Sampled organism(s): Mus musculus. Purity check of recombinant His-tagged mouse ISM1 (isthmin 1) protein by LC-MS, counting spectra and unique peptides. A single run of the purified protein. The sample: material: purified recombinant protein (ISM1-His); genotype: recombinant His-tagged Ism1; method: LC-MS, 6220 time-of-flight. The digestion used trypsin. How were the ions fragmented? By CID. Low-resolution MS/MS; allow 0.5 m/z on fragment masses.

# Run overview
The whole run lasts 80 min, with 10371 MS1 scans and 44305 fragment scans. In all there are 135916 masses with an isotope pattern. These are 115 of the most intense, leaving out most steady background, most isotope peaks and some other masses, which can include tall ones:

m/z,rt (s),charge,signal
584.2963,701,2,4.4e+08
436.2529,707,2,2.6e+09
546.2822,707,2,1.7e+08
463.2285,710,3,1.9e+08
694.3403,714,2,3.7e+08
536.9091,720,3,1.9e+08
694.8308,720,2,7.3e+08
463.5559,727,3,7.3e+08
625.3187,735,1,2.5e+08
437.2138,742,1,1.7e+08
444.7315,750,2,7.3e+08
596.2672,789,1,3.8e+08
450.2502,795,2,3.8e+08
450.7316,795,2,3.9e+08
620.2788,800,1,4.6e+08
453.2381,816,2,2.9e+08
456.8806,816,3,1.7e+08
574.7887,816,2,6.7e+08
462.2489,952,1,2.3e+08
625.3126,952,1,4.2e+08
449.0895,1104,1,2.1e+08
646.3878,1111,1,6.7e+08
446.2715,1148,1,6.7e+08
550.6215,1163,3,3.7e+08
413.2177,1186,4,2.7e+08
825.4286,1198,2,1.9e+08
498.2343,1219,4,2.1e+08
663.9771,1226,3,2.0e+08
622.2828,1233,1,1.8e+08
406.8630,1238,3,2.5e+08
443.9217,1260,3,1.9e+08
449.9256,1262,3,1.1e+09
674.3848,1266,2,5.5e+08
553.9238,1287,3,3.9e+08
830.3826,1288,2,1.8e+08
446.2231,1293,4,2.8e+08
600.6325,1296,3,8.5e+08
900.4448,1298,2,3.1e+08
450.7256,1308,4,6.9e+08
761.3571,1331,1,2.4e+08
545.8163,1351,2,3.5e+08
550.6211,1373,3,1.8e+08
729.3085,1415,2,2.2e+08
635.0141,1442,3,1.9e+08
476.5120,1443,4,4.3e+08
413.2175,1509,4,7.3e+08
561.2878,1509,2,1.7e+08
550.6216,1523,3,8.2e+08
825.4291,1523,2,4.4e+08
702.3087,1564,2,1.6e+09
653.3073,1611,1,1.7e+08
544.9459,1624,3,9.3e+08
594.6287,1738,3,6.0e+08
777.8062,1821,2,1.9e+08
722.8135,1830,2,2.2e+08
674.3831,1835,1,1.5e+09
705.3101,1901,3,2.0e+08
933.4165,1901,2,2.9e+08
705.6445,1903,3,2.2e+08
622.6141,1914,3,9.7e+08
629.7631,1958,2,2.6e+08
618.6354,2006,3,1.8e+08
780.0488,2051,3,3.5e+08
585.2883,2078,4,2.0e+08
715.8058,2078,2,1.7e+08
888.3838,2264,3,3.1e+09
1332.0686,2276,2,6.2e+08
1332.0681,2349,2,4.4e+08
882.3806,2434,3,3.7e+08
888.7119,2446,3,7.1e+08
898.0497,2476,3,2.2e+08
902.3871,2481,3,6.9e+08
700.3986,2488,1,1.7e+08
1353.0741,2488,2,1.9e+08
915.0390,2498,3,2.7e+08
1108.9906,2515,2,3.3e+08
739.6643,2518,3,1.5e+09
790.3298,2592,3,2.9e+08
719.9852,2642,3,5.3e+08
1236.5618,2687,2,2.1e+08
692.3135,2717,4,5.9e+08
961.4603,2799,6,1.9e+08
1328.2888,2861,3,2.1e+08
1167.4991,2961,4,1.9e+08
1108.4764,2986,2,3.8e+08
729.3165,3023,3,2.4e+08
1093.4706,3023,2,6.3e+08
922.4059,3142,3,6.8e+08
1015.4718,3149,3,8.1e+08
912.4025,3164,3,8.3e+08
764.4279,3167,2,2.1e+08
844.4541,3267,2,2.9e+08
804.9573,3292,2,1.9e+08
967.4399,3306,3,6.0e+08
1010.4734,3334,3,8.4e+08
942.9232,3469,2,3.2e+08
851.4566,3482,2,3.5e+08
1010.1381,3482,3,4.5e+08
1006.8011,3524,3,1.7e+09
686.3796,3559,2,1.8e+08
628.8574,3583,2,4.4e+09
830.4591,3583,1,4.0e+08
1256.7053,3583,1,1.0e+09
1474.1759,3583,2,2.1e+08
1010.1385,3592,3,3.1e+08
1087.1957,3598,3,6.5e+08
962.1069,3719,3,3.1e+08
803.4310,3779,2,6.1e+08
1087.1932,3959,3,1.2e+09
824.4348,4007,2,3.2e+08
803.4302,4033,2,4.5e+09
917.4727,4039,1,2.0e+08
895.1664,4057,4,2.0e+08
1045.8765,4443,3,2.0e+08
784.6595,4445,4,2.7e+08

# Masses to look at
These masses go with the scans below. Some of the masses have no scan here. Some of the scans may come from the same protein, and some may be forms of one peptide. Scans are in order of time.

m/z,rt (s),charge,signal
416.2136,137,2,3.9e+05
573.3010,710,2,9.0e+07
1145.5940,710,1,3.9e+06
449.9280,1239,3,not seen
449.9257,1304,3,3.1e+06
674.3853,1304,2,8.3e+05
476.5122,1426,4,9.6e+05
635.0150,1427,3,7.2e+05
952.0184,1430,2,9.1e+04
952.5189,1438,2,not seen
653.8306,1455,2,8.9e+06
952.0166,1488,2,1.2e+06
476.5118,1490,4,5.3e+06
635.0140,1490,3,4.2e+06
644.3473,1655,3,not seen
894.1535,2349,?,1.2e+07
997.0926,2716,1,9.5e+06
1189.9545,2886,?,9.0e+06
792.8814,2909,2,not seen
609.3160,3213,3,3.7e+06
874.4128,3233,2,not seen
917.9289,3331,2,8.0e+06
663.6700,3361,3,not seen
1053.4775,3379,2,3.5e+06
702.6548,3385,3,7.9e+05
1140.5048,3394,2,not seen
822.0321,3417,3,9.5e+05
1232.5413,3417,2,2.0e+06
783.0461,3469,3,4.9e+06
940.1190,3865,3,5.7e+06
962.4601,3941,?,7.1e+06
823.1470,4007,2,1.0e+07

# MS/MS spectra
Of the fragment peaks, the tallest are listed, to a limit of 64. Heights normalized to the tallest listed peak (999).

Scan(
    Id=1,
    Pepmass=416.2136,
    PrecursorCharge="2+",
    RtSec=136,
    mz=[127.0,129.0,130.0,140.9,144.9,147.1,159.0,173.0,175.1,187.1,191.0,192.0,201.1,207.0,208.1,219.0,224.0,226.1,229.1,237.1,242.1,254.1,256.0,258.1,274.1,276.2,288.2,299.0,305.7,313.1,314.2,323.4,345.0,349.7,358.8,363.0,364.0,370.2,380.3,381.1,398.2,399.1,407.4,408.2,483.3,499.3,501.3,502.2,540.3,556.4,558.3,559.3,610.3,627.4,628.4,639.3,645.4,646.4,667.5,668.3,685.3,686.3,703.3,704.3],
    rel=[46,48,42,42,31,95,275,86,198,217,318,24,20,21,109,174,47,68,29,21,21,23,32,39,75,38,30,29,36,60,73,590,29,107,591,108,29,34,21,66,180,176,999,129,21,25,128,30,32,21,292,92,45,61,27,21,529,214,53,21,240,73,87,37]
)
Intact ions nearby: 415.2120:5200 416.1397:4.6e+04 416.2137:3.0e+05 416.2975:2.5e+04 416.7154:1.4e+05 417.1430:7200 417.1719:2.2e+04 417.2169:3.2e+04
Annotation: 147.1 y1, 276.2 y2, 501.3 y4, 558.3 y5, 645.4 y6, 323.4 y6++, 358.8 y7++, 187.1 b2, 274.1 b3, 556.4 b6, 685.3 b7, 483.3 y4-H2O, 540.3 y5-H2O, 627.4 y6-H2O, 349.7 y7-H2O++, 256.0 b3-H2O, 313.1 b4-H2O, 159.0 a2, 407.4 precursor-H2O++, 502.2 y4 M+1, 559.3 y5 M+1, 646.4 y6 M+1, 686.3 b7 M+1
What it could be:
#1 DASGPKEK, probability 95%

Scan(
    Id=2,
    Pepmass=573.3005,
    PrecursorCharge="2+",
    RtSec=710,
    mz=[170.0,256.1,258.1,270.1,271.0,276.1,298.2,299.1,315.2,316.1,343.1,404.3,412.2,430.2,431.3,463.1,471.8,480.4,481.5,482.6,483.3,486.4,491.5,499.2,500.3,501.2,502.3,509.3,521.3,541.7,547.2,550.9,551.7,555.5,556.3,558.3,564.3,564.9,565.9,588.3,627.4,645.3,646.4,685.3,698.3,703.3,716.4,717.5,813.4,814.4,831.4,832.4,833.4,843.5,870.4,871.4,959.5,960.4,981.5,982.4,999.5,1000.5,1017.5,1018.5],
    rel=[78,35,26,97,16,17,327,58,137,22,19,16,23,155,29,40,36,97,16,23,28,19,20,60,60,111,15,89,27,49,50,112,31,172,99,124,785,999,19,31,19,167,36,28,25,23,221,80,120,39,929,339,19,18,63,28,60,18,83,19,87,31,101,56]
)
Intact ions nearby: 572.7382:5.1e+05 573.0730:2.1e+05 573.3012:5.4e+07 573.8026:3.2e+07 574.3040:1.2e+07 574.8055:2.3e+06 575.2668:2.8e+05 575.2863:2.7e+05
Relative to scan 1, the neutral mass is about 314.17 Da heavier. The peaks in common include that scan's y2 and y5. Shifted by that mass, divided by the ion's charge: scan 1's b3 to 588.3 (b5 here), b6 to 870.4 (b8 here), b7 to 999.5 (b9 here), y6 to 959.5 (y9 here), y6++ to 480.4 (y9++ here).
Annotation: 276.1 y2, 404.3 y3, 558.3 y5, 716.4 y7, 831.4 y8, 959.5 y9, 480.4 y9++, 315.2 b2, 430.2 b3, 588.3 b5, 870.4 b8, 999.5 b9, 258.1 y2-H2O, 813.4 y8-H2O, 298.2 b2-NH3, 412.2 b3-H2O, 981.5 b9-H2O, 501.2 b4 or y4, 645.3 y6 or b6, 564.3 precursor-H2O++, 431.3 b3 M+1, 717.5 y7 M+1, 832.4 y8 M+1, 871.4 b8 M+1, 960.4 y9 M+1, 1000.5 b9 M+1
What it could be:
#1 WKDASGPKEK, probability 99%

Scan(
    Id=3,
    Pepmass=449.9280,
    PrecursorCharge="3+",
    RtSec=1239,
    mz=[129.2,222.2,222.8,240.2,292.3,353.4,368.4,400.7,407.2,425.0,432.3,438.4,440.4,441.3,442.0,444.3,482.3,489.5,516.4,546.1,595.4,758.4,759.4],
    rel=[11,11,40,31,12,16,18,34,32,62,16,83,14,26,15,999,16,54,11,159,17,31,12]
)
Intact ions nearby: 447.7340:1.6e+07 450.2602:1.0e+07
Annotation: 444.3 y4, 222.8 y4++, 425.0 y7++, 489.5 y8++, 546.1 y9++, 407.2 y10+++, 758.4 b6-H2O, 759.4 b6-H2O M+1
What it could be:
#1 EKLEIYKPTAR, probability 99%

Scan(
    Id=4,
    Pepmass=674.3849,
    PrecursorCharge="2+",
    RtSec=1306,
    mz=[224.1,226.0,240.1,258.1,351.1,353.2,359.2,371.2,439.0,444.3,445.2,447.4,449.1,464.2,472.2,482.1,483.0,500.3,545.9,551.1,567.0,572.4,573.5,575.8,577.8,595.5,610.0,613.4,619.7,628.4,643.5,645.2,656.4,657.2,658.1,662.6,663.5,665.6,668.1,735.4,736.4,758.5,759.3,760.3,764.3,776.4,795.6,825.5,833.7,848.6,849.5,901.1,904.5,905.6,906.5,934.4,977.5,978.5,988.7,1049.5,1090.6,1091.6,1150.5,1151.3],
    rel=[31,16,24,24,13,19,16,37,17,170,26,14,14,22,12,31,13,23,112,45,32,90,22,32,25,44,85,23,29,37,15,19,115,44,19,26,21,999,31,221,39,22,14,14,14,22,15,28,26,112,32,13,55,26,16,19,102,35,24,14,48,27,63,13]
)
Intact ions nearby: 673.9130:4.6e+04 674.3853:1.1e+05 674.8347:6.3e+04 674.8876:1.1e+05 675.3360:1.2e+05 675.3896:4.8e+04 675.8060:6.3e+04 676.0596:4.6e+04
Annotation: 444.3 y4, 572.4 y5, 735.4 y6, 848.6 y7, 977.5 y8, 1090.6 y9, 545.9 y9++, 610.0 y10++, 258.1 b2, 371.2 b3, 500.3 b4, 613.4 b5, 776.4 b6, 904.5 b7, 240.1 b2-H2O, 595.5 b5-H2O, 758.5 b6-H2O, 665.6 precursor-H2O++, 445.2 y4 M+1, 573.5 y5 M+1, 736.4 y6 M+1, 849.5 y7 M+1, 905.6 b7 M+1, 978.5 y8 M+1, 1091.6 y9 M+1
What it could be:
#1 EKLEIYKPTAR, probability 99%

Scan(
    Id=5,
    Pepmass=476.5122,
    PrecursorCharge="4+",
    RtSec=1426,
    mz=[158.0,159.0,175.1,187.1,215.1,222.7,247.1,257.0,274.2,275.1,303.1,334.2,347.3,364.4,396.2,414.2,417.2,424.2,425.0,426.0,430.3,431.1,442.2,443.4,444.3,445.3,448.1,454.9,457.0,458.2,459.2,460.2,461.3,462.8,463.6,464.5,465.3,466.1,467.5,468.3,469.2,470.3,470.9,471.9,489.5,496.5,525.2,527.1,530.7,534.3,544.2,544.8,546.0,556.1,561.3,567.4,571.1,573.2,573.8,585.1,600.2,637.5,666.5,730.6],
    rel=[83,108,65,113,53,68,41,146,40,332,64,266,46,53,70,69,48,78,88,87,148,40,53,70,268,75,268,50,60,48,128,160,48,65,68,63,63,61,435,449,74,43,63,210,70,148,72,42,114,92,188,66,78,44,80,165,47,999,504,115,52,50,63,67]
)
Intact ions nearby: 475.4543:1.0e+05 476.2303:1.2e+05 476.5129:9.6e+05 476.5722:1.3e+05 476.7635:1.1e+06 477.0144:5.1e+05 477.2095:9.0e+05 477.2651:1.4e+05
Compared with scan 3, this peptide measures about 555.26 Da heavier. The peaks in common include scan 3's y4, y7++, y8++ and y9++.
Annotation: 175.1 y1, 347.3 y3, 444.3 y4, 425.0 y7++, 489.5 y8++, 546.0 y9++, 544.2 y14+++, 573.2 y15+++, 187.1 b2, 274.2 b3, 556.1 b6, 585.1 b11++, 158.0 y1-NH3, 159.0 a2, 445.3 y4 M+1
What it could be:
#1 DASGPKEKLEIYKPTAR, probability 99%

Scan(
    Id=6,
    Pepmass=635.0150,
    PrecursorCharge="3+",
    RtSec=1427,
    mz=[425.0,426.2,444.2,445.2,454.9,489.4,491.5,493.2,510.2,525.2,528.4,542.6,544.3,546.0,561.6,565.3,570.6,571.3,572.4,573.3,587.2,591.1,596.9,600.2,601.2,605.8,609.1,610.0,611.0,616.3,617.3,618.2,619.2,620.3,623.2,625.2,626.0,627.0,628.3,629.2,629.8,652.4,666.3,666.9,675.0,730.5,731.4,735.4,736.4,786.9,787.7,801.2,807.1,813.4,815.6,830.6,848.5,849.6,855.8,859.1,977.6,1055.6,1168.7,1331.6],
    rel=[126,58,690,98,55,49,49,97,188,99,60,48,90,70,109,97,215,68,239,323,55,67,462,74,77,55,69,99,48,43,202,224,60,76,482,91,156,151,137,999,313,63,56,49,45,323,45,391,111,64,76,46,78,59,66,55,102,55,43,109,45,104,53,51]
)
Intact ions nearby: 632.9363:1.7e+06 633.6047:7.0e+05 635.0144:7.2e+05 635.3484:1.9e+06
The same neutral mass as scan 5, at another charge and at about the same time. Shared peaks include that scan's y4, y7++, y8++, y9++, y14+++ and y15+++.
Annotation: 444.2 y4, 572.4 y5, 735.4 y6, 848.5 y7, 425.0 y7++, 977.6 y8, 489.4 y8++, 546.0 y9++, 610.0 y10++, 786.9 y13++, 525.2 y13+++, 815.6 y14++, 544.3 y14+++, 859.1 y15++, 573.3 y15+++, 596.9 y16+++, 813.4 b8, 1055.6 b10, 1168.7 b11, 1331.6 b12, 730.5 b13++, 830.6 y7-H2O, 629.2 precursor-H2O+++, 445.2 y4 M+1, 736.4 y6 M+1, 849.6 y7 M+1
What it could be:
#1 DASGPKEKLEIYKPTAR, probability 99%

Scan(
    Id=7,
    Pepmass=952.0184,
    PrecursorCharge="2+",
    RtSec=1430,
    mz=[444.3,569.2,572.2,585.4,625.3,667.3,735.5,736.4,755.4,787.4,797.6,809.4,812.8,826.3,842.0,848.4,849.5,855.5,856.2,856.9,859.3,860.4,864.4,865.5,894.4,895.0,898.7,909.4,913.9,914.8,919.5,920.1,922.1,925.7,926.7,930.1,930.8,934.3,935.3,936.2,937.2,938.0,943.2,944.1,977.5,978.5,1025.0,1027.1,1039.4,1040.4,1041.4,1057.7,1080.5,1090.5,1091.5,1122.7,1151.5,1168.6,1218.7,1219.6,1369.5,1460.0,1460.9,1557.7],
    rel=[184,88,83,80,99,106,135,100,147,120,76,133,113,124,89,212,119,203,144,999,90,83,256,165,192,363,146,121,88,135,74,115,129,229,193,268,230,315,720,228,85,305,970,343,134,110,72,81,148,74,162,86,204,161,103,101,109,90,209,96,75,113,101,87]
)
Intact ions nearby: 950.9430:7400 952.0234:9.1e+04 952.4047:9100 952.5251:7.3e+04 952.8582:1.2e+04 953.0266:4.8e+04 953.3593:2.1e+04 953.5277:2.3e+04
Same neutral mass as scan 6, at another charge and at about the same time. Shared peaks include scan 6's b11, y4, y5, y6, y7, y8 and y15++.
Annotation: 444.3 y4, 572.2 y5, 735.5 y6, 848.4 y7, 977.5 y8, 1090.5 y9, 1218.7 y10, 859.3 y15++, 1168.6 b11, 667.3 b7-H2O, 909.4 b9-NH3, 1151.5 b11-NH3, 943.2 precursor-H2O++, 849.5 y7 M+1, 1091.5 y9 M+1, 1219.6 y10 M+1
What it could be:
#1 DASGPKEKLEIYKPTAR, probability 99%

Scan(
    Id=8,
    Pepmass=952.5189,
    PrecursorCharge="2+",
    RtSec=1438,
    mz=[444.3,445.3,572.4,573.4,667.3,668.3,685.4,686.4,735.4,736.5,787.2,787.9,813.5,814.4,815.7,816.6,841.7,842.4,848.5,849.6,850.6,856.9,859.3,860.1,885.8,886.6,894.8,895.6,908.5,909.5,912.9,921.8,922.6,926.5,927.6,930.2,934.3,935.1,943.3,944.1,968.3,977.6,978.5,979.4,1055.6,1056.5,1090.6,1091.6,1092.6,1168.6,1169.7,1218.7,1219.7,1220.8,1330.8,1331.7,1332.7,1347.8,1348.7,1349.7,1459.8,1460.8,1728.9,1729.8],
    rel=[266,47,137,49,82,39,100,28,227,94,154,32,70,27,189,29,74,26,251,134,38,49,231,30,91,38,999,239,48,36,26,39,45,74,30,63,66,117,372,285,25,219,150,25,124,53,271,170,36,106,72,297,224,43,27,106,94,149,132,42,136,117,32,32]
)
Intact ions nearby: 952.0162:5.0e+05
Annotation: 444.3 y4, 572.4 y5, 735.4 y6, 848.5 y7, 977.6 y8, 1090.6 y9, 1218.7 y10, 1347.8 y11, 787.2 y13++, 815.7 y14++, 859.3 y15++, 894.8 y16++, 685.4 b7, 813.5 b8, 926.5 b9, 1055.6 b10, 1168.6 b11, 1331.7 b12, 1459.8 b13, 1728.9 b16, 1330.8 y11-NH3, 667.3 b7-H2O, 908.5 b9-H2O, 943.3 precursor-H2O++, 445.3 y4 M+1, 573.4 y5 M+1, 686.4 b7 M+1, 736.5 y6 M+1, 814.4 b8 M+1, 849.6 y7 M+1, 927.6 b9 M+1, 978.5 y8 M+1, 1056.5 b10 M+1, 1091.6 y9 M+1, 1169.7 b11 M+1, 1219.7 y10 M+1, 1332.7 b12 M+1, 1348.7 y11 M+1, 1460.8 b13 M+1, 1729.8 b16 M+1
What it could be:
#1 DASGPKEKLEIYKPTAR with an M+1 precursor, probability 99%

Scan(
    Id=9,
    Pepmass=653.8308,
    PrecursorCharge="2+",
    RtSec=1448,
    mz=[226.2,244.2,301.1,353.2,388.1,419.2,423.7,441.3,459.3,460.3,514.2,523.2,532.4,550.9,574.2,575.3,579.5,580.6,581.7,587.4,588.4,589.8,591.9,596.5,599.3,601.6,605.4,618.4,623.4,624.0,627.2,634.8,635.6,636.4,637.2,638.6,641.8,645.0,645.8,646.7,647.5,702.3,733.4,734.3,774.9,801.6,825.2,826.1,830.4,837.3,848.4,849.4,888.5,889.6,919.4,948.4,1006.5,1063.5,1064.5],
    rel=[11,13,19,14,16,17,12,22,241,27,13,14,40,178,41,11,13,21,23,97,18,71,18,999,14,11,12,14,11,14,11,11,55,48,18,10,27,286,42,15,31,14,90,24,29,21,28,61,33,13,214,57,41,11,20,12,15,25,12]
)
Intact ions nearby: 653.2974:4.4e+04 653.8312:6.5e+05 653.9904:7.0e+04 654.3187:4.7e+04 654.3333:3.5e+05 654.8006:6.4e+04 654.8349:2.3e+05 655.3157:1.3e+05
Annotation: 459.3 y5, 574.2 y6, 888.5 y8, 596.5 y10++, 733.4 b5, 848.4 b6, 919.4 b7, 1063.5 b9, 532.4 b9++, 441.3 y5-H2O, 830.4 b6-H2O, 587.4 y10-H2O++ or b4-H2O, 645.0 precursor-H2O++, 460.3 y5 M+1, 575.3 y6 M+1, 734.3 b5 M+1, 849.4 b6 M+1, 889.6 y8 M+1, 1064.5 b9 M+1
What it could be:
#1 DFRWKDASGPK, probability 99%

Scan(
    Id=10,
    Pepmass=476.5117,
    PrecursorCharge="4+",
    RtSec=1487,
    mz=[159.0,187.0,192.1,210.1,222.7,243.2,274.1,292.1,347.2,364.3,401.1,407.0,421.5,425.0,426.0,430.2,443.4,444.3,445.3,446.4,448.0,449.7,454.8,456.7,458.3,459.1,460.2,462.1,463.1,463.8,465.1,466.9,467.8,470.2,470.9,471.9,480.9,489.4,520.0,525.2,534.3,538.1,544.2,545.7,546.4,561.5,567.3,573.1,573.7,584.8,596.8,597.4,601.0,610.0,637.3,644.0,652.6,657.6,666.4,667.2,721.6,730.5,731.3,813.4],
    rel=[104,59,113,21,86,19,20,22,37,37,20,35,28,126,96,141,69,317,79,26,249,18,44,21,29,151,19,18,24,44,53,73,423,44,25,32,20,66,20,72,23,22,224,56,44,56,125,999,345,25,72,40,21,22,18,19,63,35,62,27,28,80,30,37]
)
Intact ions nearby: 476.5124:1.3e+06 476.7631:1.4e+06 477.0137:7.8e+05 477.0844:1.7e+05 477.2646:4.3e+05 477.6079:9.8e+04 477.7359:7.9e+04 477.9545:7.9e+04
The same precursor as scan 5. Shared peaks include scan 5's b3, b11++, y3, y4, y7++, y8++, y14+++ and y15+++.
Annotation: 347.2 y3, 444.3 y4, 222.7 y4++, 425.0 y7++, 489.4 y8++, 610.0 y10++, 544.2 y14+++, 573.1 y15+++, 187.0 b2, 274.1 b3, 813.4 b8, 463.8 b9++, 584.8 b11++, 730.5 b13++, 159.0 a2, 445.3 y4 M+1
What it could be:
#1 DASGPKEKLEIYKPTAR, probability 99%

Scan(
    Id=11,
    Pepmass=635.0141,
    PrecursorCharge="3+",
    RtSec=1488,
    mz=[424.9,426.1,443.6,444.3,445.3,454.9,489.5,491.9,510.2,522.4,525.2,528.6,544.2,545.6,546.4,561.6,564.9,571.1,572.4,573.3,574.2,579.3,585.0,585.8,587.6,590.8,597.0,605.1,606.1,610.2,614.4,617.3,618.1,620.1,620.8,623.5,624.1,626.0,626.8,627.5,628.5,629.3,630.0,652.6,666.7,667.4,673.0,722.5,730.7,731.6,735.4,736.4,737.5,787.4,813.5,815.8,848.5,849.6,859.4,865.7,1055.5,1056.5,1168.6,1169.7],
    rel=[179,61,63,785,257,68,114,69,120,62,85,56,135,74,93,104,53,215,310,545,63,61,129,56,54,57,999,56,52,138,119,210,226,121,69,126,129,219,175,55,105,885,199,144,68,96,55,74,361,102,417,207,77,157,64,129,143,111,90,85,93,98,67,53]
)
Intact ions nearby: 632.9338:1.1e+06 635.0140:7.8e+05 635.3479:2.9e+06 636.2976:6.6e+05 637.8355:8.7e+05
Same neutral mass as scan 5, at another charge. Shared peaks include scan 5's b11++, y4, y7++, y8++, y14+++ and y15+++.
Annotation: 444.3 y4, 572.4 y5, 735.4 y6, 848.5 y7, 424.9 y7++, 489.5 y8++, 610.2 y10++, 787.4 y13++, 525.2 y13+++, 815.8 y14++, 544.2 y14+++, 859.4 y15++, 573.3 y15+++, 597.0 y16+++, 813.5 b8, 1055.5 b10, 1168.6 b11, 585.0 b11++, 666.7 b12++, 730.7 b13++, 454.9 b9-H2O++, 629.3 precursor-H2O+++, 445.3 y4 M+1, 736.4 y6 M+1, 1169.7 b11 M+1
What it could be:
#1 DASGPKEKLEIYKPTAR, probability 99%

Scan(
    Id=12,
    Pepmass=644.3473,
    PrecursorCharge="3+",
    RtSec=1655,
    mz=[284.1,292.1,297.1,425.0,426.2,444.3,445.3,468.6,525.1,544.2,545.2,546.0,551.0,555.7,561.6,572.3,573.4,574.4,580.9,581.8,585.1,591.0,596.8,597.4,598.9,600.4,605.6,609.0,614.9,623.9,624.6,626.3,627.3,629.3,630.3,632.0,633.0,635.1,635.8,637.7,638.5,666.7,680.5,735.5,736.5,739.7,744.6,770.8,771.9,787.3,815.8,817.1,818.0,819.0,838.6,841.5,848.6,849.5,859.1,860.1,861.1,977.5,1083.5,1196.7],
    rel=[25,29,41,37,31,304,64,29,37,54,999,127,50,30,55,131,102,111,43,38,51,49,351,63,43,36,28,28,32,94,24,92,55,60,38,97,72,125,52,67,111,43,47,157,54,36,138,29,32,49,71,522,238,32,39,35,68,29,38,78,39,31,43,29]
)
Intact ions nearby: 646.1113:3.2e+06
Against scan 6, the neutral mass is about 28.00 Da heavier. Recurring here: that scan's y4, y5, y6, y7, y8, y15++ and y16+++. Moved by the same mass, divided by the ion's charge: that scan's b8 to 841.5, b10 to 1083.5, b11 to 1196.7, b13++ to 744.6.
Annotation: 444.3 y4, 572.3 y5, 735.5 y6, 848.6 y7, 977.5 y8, 859.1 y15++, 596.8 y16+++, 841.5 b8, 1083.5 b10, 1196.7 b11, 598.9 b11++, 680.5 b12++, 744.6 b13++, 638.5 precursor-H2O+++, 445.3 y4 M+1, 736.5 y6 M+1, 849.5 y7 M+1
What it could be:
#1 (fo)-DASGPKEKLEIYKPTAR, probability 80%
#2 none of these, probability 20%

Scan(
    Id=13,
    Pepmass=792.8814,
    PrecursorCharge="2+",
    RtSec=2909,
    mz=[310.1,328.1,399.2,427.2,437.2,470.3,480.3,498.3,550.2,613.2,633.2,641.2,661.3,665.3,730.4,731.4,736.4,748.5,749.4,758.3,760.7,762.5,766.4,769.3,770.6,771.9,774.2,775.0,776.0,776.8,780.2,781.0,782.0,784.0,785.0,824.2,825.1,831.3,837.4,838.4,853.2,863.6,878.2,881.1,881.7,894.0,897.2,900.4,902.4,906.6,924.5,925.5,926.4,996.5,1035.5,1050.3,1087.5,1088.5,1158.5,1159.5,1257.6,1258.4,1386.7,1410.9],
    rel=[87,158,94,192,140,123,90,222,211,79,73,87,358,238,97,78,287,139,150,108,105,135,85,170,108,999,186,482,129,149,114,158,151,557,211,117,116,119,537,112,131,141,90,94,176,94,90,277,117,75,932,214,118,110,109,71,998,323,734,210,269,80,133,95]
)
Annotation: 437.2 y3, 550.2 y4, 665.3 y5, 736.4 y6, 837.4 y7, 924.5 y8, 1087.5 y9, 1158.5 y10, 1257.6 y11, 1386.7 y12, 328.1 b3, 427.2 b4, 498.3 b5, 661.3 b6, 748.5 b7, 1035.5 b10, 906.6 y8-H2O, 310.1 b3-H2O, 480.3 b5-H2O, 730.4 b7-H2O, 831.3 b8-H2O, 902.4 b9-H2O, 399.2 a4, 470.3 a5, 633.2 a6, 784.0 precursor-H2O++, 838.4 y7 M+1, 925.5 y8 M+1, 1088.5 y9 M+1, 1159.5 y10 M+1, 1258.4 y11 M+1
What it could be:
#1 PTEVAYSTADIFDR, probability 99%

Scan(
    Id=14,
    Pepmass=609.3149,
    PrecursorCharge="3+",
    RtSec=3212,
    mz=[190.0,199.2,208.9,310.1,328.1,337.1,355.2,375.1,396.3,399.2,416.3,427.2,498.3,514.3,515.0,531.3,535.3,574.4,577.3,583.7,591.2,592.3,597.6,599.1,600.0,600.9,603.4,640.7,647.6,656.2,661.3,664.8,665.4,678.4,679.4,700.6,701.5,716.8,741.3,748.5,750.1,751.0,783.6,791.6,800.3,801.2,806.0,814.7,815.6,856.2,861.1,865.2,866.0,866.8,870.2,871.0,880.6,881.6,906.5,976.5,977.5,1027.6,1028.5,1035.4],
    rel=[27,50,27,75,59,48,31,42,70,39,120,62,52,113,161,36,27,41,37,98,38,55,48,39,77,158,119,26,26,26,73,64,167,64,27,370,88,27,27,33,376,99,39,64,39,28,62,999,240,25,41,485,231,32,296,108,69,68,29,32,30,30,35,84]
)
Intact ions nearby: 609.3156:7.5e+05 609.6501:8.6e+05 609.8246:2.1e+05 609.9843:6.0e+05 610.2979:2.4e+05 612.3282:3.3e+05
Against scan 13, the neutral mass is about 241.17 Da heavier. Recurring here: that scan's b3, b4, b5, b6, b7 and b10. Moved by the same mass: that scan's y3 to 678.4 (y5 here), y5 to 906.5 (y7 here).
Annotation: 416.3 y3, 531.3 y4, 678.4 y5, 906.5 y7, 583.7 y10++, 700.6 y12++, 750.1 y13++, 814.7 y14++, 865.2 y15++, 199.2 b2, 328.1 b3, 427.2 b4, 498.3 b5, 661.3 b6, 748.5 b7, 1035.4 b10, 514.3 y4-NH3, 310.1 b3-H2O, 603.4 precursor-H2O+++, 679.4 y5 M+1
What it could be:
#1 PTEVAYSTADIFDRIK, probability 99%

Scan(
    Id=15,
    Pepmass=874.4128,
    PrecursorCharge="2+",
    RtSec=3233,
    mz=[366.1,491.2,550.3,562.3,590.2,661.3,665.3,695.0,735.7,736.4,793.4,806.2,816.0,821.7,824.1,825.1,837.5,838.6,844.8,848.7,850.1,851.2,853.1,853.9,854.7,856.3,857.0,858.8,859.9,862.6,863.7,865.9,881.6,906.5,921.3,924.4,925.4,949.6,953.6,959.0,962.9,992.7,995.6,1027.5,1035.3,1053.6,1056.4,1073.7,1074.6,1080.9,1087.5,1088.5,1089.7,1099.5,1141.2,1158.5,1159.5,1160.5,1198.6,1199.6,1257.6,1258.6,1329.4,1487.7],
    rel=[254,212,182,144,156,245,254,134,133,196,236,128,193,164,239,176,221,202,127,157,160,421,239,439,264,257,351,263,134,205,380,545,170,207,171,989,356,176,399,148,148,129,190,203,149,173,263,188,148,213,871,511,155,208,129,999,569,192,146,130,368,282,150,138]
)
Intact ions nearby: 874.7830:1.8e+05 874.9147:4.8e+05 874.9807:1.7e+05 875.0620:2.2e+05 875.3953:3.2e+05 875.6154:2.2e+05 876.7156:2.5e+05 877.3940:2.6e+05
Against scan 13, this peptide measures about 163.06 Da heavier. The peaks in common include that scan's y4, y5, y6, y7, y8, y9, y10 and y11. Moved by the same mass: that scan's b3 to 491.2 (b4 here), b4 to 590.2 (b5 here), b5 to 661.3 (b6 here), b10 to 1198.6 (b11 here).
Annotation: 550.3 y4, 665.3 y5, 736.4 y6, 837.5 y7, 924.4 y8, 1087.5 y9, 1158.5 y10, 1257.6 y11, 1487.7 y13, 491.2 b4, 590.2 b5, 661.3 b6, 1198.6 b11, 562.3 a5, 865.9 precursor-H2O++, 925.4 y8 M+1, 1088.5 y9 M+1, 1159.5 y10 M+1, 1199.6 b11 M+1, 1258.6 y11 M+1
What it could be:
#1 YPTEVAYSTADIFDR, probability 99%

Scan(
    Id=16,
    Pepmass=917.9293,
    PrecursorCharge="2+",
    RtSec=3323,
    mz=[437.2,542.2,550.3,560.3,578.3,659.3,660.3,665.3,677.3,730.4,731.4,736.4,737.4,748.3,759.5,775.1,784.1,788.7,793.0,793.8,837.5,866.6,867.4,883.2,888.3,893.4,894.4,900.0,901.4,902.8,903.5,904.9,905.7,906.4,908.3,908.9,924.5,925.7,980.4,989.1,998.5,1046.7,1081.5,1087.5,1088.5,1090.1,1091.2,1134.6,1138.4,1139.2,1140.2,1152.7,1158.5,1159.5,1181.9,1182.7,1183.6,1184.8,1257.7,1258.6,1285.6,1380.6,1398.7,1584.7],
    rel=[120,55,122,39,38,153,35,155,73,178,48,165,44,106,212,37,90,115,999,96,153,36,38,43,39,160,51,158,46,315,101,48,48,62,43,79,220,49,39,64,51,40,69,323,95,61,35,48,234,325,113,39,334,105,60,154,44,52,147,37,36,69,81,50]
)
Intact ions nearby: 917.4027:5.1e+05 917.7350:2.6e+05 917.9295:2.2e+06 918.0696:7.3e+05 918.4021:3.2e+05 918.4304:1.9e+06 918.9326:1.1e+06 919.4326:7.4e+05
Relative to scan 15, the neutral mass is about 87.03 Da heavier. Recurring here: that scan's y4, y5, y6, y7, y8, y9, y10 and y11. Moved by the same mass: that scan's b4 to 578.3 (b5 here), b5 to 677.3 (b6 here), b6 to 748.3 (b7 here), b11 to 1285.6 (b12 here).
Annotation: 437.2 y3, 550.3 y4, 665.3 y5, 736.4 y6, 837.5 y7, 924.5 y8, 1087.5 y9, 1158.5 y10, 1257.7 y11, 1584.7 y14, 793.0 y14++, 578.3 b5, 677.3 b6, 748.3 b7, 998.5 b9, 1285.6 b12, 1398.7 b13, 906.4 y8-H2O, 784.1 y14-H2O++, 560.3 b5-H2O, 659.3 b6-H2O, 730.4 b7-H2O, 893.4 b8-H2O, 980.4 b9-H2O, 1081.5 b10-H2O, 1152.7 b11-H2O, 1380.6 b13-H2O, 908.9 precursor-H2O++, 737.4 y6 M+1, 925.7 y8 M+1, 1088.5 y9 M+1, 1159.5 y10 M+1, 1258.6 y11 M+1
What it could be:
#1 SYPTEVAYSTADIFDR, probability 99%

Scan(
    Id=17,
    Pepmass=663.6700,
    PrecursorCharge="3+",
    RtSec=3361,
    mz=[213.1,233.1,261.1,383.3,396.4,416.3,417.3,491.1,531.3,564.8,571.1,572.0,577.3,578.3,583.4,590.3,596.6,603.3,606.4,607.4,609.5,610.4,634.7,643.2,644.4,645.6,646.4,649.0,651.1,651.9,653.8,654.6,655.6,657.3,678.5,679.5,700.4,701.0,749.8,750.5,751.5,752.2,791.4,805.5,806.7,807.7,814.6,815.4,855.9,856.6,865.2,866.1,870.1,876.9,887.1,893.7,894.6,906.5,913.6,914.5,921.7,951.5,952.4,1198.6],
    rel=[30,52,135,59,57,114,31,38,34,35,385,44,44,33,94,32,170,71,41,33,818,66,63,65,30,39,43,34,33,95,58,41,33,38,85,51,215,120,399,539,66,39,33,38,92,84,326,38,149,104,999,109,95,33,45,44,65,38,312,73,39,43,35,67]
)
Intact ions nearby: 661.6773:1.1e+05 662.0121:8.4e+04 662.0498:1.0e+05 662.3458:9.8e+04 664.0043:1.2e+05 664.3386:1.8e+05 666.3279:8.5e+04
Relative to scan 14, this peptide measures about 163.07 Da heavier. Recurring here: scan 14's y4, y5, y7, y10++, y12++, y13++, y14++ and y15++. Shifted by that mass: that scan's b3 to 491.1 (b4 here), b4 to 590.3 (b5 here), b10 to 1198.6 (b11 here).
Annotation: 416.3 y3, 531.3 y4, 678.5 y5, 791.4 y6, 906.5 y7, 583.4 y10++, 700.4 y12++, 749.8 y13++, 814.6 y14++, 865.2 y15++, 913.6 y16++, 609.5 y16+++, 261.1 b2, 491.1 b4, 590.3 b5, 1198.6 b11, 855.9 y15-H2O++, 571.1 y15-H2O+++, 643.2 b6-H2O, 233.1 a2, 856.6 b15-H2O++ or y15-NH3++, 417.3 y3 M+1
What it could be:
#1 YPTEVAYSTADIFDRIK, probability 99%

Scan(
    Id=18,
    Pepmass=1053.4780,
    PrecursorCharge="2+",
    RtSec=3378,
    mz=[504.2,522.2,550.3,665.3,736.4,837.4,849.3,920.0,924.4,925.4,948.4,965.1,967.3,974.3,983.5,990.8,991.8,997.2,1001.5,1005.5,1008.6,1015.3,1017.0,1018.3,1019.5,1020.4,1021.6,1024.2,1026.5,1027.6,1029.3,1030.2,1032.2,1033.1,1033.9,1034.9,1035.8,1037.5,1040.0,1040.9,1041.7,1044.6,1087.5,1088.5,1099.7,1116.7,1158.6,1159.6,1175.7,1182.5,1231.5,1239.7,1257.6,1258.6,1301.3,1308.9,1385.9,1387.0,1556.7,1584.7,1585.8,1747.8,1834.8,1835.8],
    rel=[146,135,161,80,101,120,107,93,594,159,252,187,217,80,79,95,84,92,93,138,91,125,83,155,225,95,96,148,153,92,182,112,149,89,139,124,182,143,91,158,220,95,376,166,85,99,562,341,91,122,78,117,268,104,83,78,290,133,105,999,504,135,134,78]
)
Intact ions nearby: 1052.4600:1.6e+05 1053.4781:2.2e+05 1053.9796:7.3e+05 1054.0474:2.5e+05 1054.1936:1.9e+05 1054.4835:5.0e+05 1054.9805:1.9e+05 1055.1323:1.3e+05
Compared with scan 16, the neutral mass is about 271.10 Da heavier. The peaks in common include scan 16's y5, y6, y7, y8, y9, y10, y11 and y14. Moved by the same mass: that scan's b5 to 849.3 (b7 here), b6 to 948.4 (b8 here), b7 to 1019.5 (b9 here), b12 to 1556.7 (b14 here).
Annotation: 550.3 y4, 665.3 y5, 736.4 y6, 837.4 y7, 924.4 y8, 1087.5 y9, 1158.6 y10, 1257.6 y11, 1584.7 y14, 1747.8 y15, 1834.8 y16, 522.2 b4, 849.3 b7, 948.4 b8, 1019.5 b9, 1182.5 b10, 1556.7 b14, 504.2 b4-H2O, 1044.6 precursor-H2O++, 925.4 y8 M+1, 1020.4 b9 M+1, 1088.5 y9 M+1, 1159.6 y10 M+1, 1258.6 y11 M+1, 1585.8 y14 M+1, 1835.8 y16 M+1
What it could be:
#1 PC[+71.0371]SYPTEVAYSTADIFDR, probability 90%

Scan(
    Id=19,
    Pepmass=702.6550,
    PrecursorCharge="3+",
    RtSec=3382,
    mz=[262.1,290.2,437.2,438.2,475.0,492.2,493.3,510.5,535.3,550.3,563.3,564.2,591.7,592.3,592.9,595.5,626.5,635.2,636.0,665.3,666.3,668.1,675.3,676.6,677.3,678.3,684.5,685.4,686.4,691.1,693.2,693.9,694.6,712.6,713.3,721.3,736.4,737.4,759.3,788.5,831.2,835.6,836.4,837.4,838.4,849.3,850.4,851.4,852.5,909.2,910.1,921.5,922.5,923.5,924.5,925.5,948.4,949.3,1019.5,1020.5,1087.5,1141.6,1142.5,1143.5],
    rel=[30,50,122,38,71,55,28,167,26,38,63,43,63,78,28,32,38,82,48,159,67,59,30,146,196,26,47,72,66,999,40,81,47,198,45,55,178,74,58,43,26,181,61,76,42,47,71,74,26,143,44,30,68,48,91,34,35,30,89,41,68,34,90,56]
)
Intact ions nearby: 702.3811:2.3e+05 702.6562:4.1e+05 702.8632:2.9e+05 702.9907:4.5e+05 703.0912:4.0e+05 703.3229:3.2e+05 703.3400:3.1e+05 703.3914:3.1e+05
The same neutral mass as scan 18, at another charge and at about the same time. Recurring here: scan 18's b8, b9, y4, y5, y6, y7, y8 and y9.
Annotation: 290.2 y2, 437.2 y3, 550.3 y4, 665.3 y5, 736.4 y6, 837.4 y7, 924.5 y8, 1087.5 y9, 693.9 y12++, 849.3 b7, 948.4 b8, 1019.5 b9, 510.5 b9++, 635.2 b11++, 721.3 b13++, 835.6 b15++, 1141.6 y10-NH3, 712.6 b13-H2O++, 909.2 b16++ or y16-H2O++, 438.2 y3 M+1, 666.3 y5 M+1, 737.4 y6 M+1, 838.4 y7 M+1, 925.5 y8 M+1, 1020.5 b9 M+1
What it could be:
#1 PC[+71.0371]SYPTEVAYSTADIFDR, probability 90%

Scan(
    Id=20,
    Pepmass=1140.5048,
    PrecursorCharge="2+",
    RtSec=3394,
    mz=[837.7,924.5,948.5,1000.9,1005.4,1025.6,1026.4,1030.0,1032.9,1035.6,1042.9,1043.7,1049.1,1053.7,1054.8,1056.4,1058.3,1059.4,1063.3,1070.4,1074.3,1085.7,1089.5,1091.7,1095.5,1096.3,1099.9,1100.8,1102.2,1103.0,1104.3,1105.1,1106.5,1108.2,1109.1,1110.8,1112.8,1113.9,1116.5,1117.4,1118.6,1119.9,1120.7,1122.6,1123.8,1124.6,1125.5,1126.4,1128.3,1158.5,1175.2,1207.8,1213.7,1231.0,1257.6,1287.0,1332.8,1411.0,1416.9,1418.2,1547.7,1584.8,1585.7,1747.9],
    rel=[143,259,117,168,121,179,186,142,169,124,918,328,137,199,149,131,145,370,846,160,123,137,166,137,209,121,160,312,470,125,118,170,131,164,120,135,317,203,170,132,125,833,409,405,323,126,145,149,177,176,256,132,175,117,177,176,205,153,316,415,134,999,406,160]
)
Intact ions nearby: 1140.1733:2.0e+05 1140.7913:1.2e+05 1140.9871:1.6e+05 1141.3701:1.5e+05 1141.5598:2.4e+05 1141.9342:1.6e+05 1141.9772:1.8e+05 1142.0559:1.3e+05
Compared with scan 19, this peptide measures about 174.05 Da heavier. Shared peaks include scan 19's y7 and y8. Shifted by that mass: that scan's b8 to 1122.6 (b9 here).
Annotation: 837.7 y7, 924.5 y8, 1158.5 y10, 1257.6 y11, 1584.8 y14, 1747.9 y15, 1053.7 y18++, 1122.6 b9, 1005.4 b8-H2O, 1585.7 y14 M+1
What it could be:
#1 C[+71.0371]PC[+71.0371]SYPTEVAYSTADIFDR, probability 60%
#2 none of these, probability 40%

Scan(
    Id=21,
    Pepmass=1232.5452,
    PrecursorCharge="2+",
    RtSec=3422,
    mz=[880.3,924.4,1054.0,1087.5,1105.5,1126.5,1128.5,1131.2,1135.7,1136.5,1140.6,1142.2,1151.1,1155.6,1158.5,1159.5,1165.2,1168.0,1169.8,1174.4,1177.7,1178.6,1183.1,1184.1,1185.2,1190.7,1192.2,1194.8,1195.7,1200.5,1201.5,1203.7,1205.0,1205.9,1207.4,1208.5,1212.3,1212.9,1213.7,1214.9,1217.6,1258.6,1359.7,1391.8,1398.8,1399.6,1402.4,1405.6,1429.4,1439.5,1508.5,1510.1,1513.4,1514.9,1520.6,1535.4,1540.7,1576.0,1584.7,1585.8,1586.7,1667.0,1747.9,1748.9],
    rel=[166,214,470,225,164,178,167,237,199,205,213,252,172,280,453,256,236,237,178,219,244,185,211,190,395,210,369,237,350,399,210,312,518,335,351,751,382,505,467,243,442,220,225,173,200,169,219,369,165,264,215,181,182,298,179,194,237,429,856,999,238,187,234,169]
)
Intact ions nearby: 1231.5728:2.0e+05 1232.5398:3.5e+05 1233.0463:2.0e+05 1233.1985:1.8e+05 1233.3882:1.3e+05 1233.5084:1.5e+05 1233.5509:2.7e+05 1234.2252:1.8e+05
Against scan 19, the neutral mass is about 358.13 Da heavier. The peaks in common include scan 19's y8 and y9. Moved by the same mass: that scan's b7 to 1207.4 (b10 here).
Annotation: 924.4 y8, 1087.5 y9, 1158.5 y10, 1584.7 y14, 1747.9 y15, 1054.0 y18++, 880.3 b7, 1207.4 b10, 1540.7 b13, 1359.7 b12-H2O, 1140.6 y19++ or y10-H2O, 1159.5 y10 M+1, 1585.8 y14 M+1, 1748.9 y15 M+1
What it could be:
#1 PSC[+71.0371]PC[+71.0371]SYPTEVAYSTADIFDR, probability 90%

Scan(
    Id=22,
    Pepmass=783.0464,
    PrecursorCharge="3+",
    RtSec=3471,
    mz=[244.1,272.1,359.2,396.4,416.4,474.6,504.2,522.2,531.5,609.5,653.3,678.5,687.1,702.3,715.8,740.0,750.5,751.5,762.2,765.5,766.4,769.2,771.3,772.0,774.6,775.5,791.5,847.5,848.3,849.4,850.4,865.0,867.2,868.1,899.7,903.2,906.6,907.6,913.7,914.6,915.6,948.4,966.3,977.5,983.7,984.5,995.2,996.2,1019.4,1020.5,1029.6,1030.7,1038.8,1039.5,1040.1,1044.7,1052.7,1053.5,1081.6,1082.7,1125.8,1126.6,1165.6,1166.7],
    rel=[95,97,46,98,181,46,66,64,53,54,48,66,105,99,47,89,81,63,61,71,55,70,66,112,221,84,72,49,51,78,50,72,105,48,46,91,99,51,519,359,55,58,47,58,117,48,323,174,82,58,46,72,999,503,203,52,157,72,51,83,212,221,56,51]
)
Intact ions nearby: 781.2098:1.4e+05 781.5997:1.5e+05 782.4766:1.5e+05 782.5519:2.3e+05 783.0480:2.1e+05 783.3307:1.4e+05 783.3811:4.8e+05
Compared with scan 19, this peptide measures about 241.17 Da heavier. Recurring here: that scan's b7, b8 and b9. Shifted by that mass: scan 19's y2 to 531.5 (y4 here), y3 to 678.5 (y5 here), y4 to 791.5 (y6 here), y5 to 906.6 (y7 here), y6 to 977.5 (y8 here).
Annotation: 416.4 y3, 531.5 y4, 678.5 y5, 791.5 y6, 396.4 y6++, 906.6 y7, 977.5 y8, 1165.6 y10, 865.0 y15++, 913.7 y16++, 995.2 y17++, 1038.8 y18++, 1125.8 y19++, 272.1 b2, 359.2 b3, 522.2 b4, 849.4 b7, 948.4 b8, 1019.4 b9, 1044.7 b18++, 774.6 y6-NH3, 504.2 b4-H2O, 702.3 b6-H2O, 244.1 a2, 775.5 y6-NH3 M+1, 850.4 b7 M+1, 907.6 y7 M+1, 1020.5 b9 M+1, 1166.7 y10 M+1
What it could be:
#1 PC[+71.0371]SYPTEVAYSTADIFDRIK, probability 90%

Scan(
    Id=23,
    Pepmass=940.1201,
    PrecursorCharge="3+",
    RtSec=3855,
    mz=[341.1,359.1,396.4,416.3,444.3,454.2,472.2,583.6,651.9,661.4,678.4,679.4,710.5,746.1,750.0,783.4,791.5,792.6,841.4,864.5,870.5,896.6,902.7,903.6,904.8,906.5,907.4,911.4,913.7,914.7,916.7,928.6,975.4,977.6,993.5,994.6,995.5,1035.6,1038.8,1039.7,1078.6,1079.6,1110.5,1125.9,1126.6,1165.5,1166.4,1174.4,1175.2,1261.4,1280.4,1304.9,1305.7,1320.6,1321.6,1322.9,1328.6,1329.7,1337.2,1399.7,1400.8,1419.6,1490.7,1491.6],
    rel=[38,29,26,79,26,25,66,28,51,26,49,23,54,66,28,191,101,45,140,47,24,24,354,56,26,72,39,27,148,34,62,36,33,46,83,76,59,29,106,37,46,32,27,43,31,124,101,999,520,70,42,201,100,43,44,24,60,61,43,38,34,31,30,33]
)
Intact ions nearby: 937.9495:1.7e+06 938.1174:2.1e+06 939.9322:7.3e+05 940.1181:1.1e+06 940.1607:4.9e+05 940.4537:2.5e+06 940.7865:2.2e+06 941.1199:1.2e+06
Relative to scan 22, the neutral mass is about 471.22 Da heavier. The peaks in common include scan 22's y3, y5, y6, y6++, y7, y8, y16++ and y18++. Shifted by that mass: scan 22's b4 to 993.5 (b8 here), b7 to 1320.6 (b11 here), b8 to 1419.6 (b12 here), b9 to 1490.7 (b13 here).
Annotation: 416.3 y3, 678.4 y5, 791.5 y6, 396.4 y6++, 906.5 y7, 977.6 y8, 1078.6 y9, 1328.6 y11, 1399.7 y12, 750.0 y13++, 913.7 y16++, 1038.8 y18++, 1174.4 y20++, 783.4 y20+++, 841.4 y21+++, 1304.9 y22++, 902.7 y23+++, 472.2 b4, 993.5 b8, 1320.6 b11, 1419.6 b12, 1490.7 b13, 661.4 y5-NH3, 975.4 b8-H2O, 444.3 a4, 679.4 y5 M+1, 792.6 y6 M+1, 907.4 y7 M+1, 1079.6 y9 M+1, 1321.6 b11 M+1, 1329.7 y11 M+1, 1400.8 y12 M+1, 1491.6 b13 M+1
What it could be:
#1 LPSC[+71.0371]PC[+71.0371]SYPTEVAYSTADIFDRIK, probability 90%

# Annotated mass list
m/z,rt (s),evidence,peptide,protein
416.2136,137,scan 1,DASGPKEK,Ism1
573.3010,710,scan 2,WKDASGPKEK,Ism1
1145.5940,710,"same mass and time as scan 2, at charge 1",WKDASGPKEK,Ism1
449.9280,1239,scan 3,EKLEIYKPTAR,Ism1
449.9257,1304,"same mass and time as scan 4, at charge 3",EKLEIYKPTAR,Ism1
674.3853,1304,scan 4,EKLEIYKPTAR,Ism1
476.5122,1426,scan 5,DASGPKEKLEIYKPTAR,Ism1
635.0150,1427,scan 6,DASGPKEKLEIYKPTAR,Ism1
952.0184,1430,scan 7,DASGPKEKLEIYKPTAR,Ism1
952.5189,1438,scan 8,DASGPKEKLEIYKPTAR with an M+1 precursor,Ism1
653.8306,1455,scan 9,DFRWKDASGPK,Ism1
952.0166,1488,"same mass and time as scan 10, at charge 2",DASGPKEKLEIYKPTAR,Ism1
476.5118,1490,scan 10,DASGPKEKLEIYKPTAR,Ism1
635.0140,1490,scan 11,DASGPKEKLEIYKPTAR,Ism1
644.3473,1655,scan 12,(fo)-DASGPKEKLEIYKPTAR (uncertain),"Ism1, if the peptide is right"
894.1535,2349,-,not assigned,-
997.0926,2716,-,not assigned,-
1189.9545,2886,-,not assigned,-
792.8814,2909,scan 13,PTEVAYSTADIFDR,Ism1
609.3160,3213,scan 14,PTEVAYSTADIFDRIK,Ism1
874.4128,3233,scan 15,YPTEVAYSTADIFDR,Ism1
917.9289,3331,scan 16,SYPTEVAYSTADIFDR,Ism1
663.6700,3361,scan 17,YPTEVAYSTADIFDRIK,Ism1
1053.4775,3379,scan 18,PC[+71.0371]SYPTEVAYSTADIFDR,Ism1
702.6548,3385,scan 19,PC[+71.0371]SYPTEVAYSTADIFDR,Ism1
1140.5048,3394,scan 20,C[+71.0371]PC[+71.0371]SYPTEVAYSTADIFDR (uncertain),"Ism1, if the peptide is right"
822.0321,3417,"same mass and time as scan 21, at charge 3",PSC[+71.0371]PC[+71.0371]SYPTEVAYSTADIFDR,Ism1
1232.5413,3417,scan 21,PSC[+71.0371]PC[+71.0371]SYPTEVAYSTADIFDR,Ism1
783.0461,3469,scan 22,PC[+71.0371]SYPTEVAYSTADIFDRIK,Ism1
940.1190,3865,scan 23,LPSC[+71.0371]PC[+71.0371]SYPTEVAYSTADIFDRIK,Ism1
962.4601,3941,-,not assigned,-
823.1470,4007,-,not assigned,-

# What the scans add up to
- Scans 1, 2, 3, 4, 5, 6, 7, 8, 9, 10, 11, 13, 14, 15, 16, 17, 18, 19, 21, 22 and 23: 14 peptides of Isthmin-1 (Ism1, A2ATD1). These scans cover residues 309-332 and 335-356 of its 454 residues. Scans 12 and 20 may belong here too.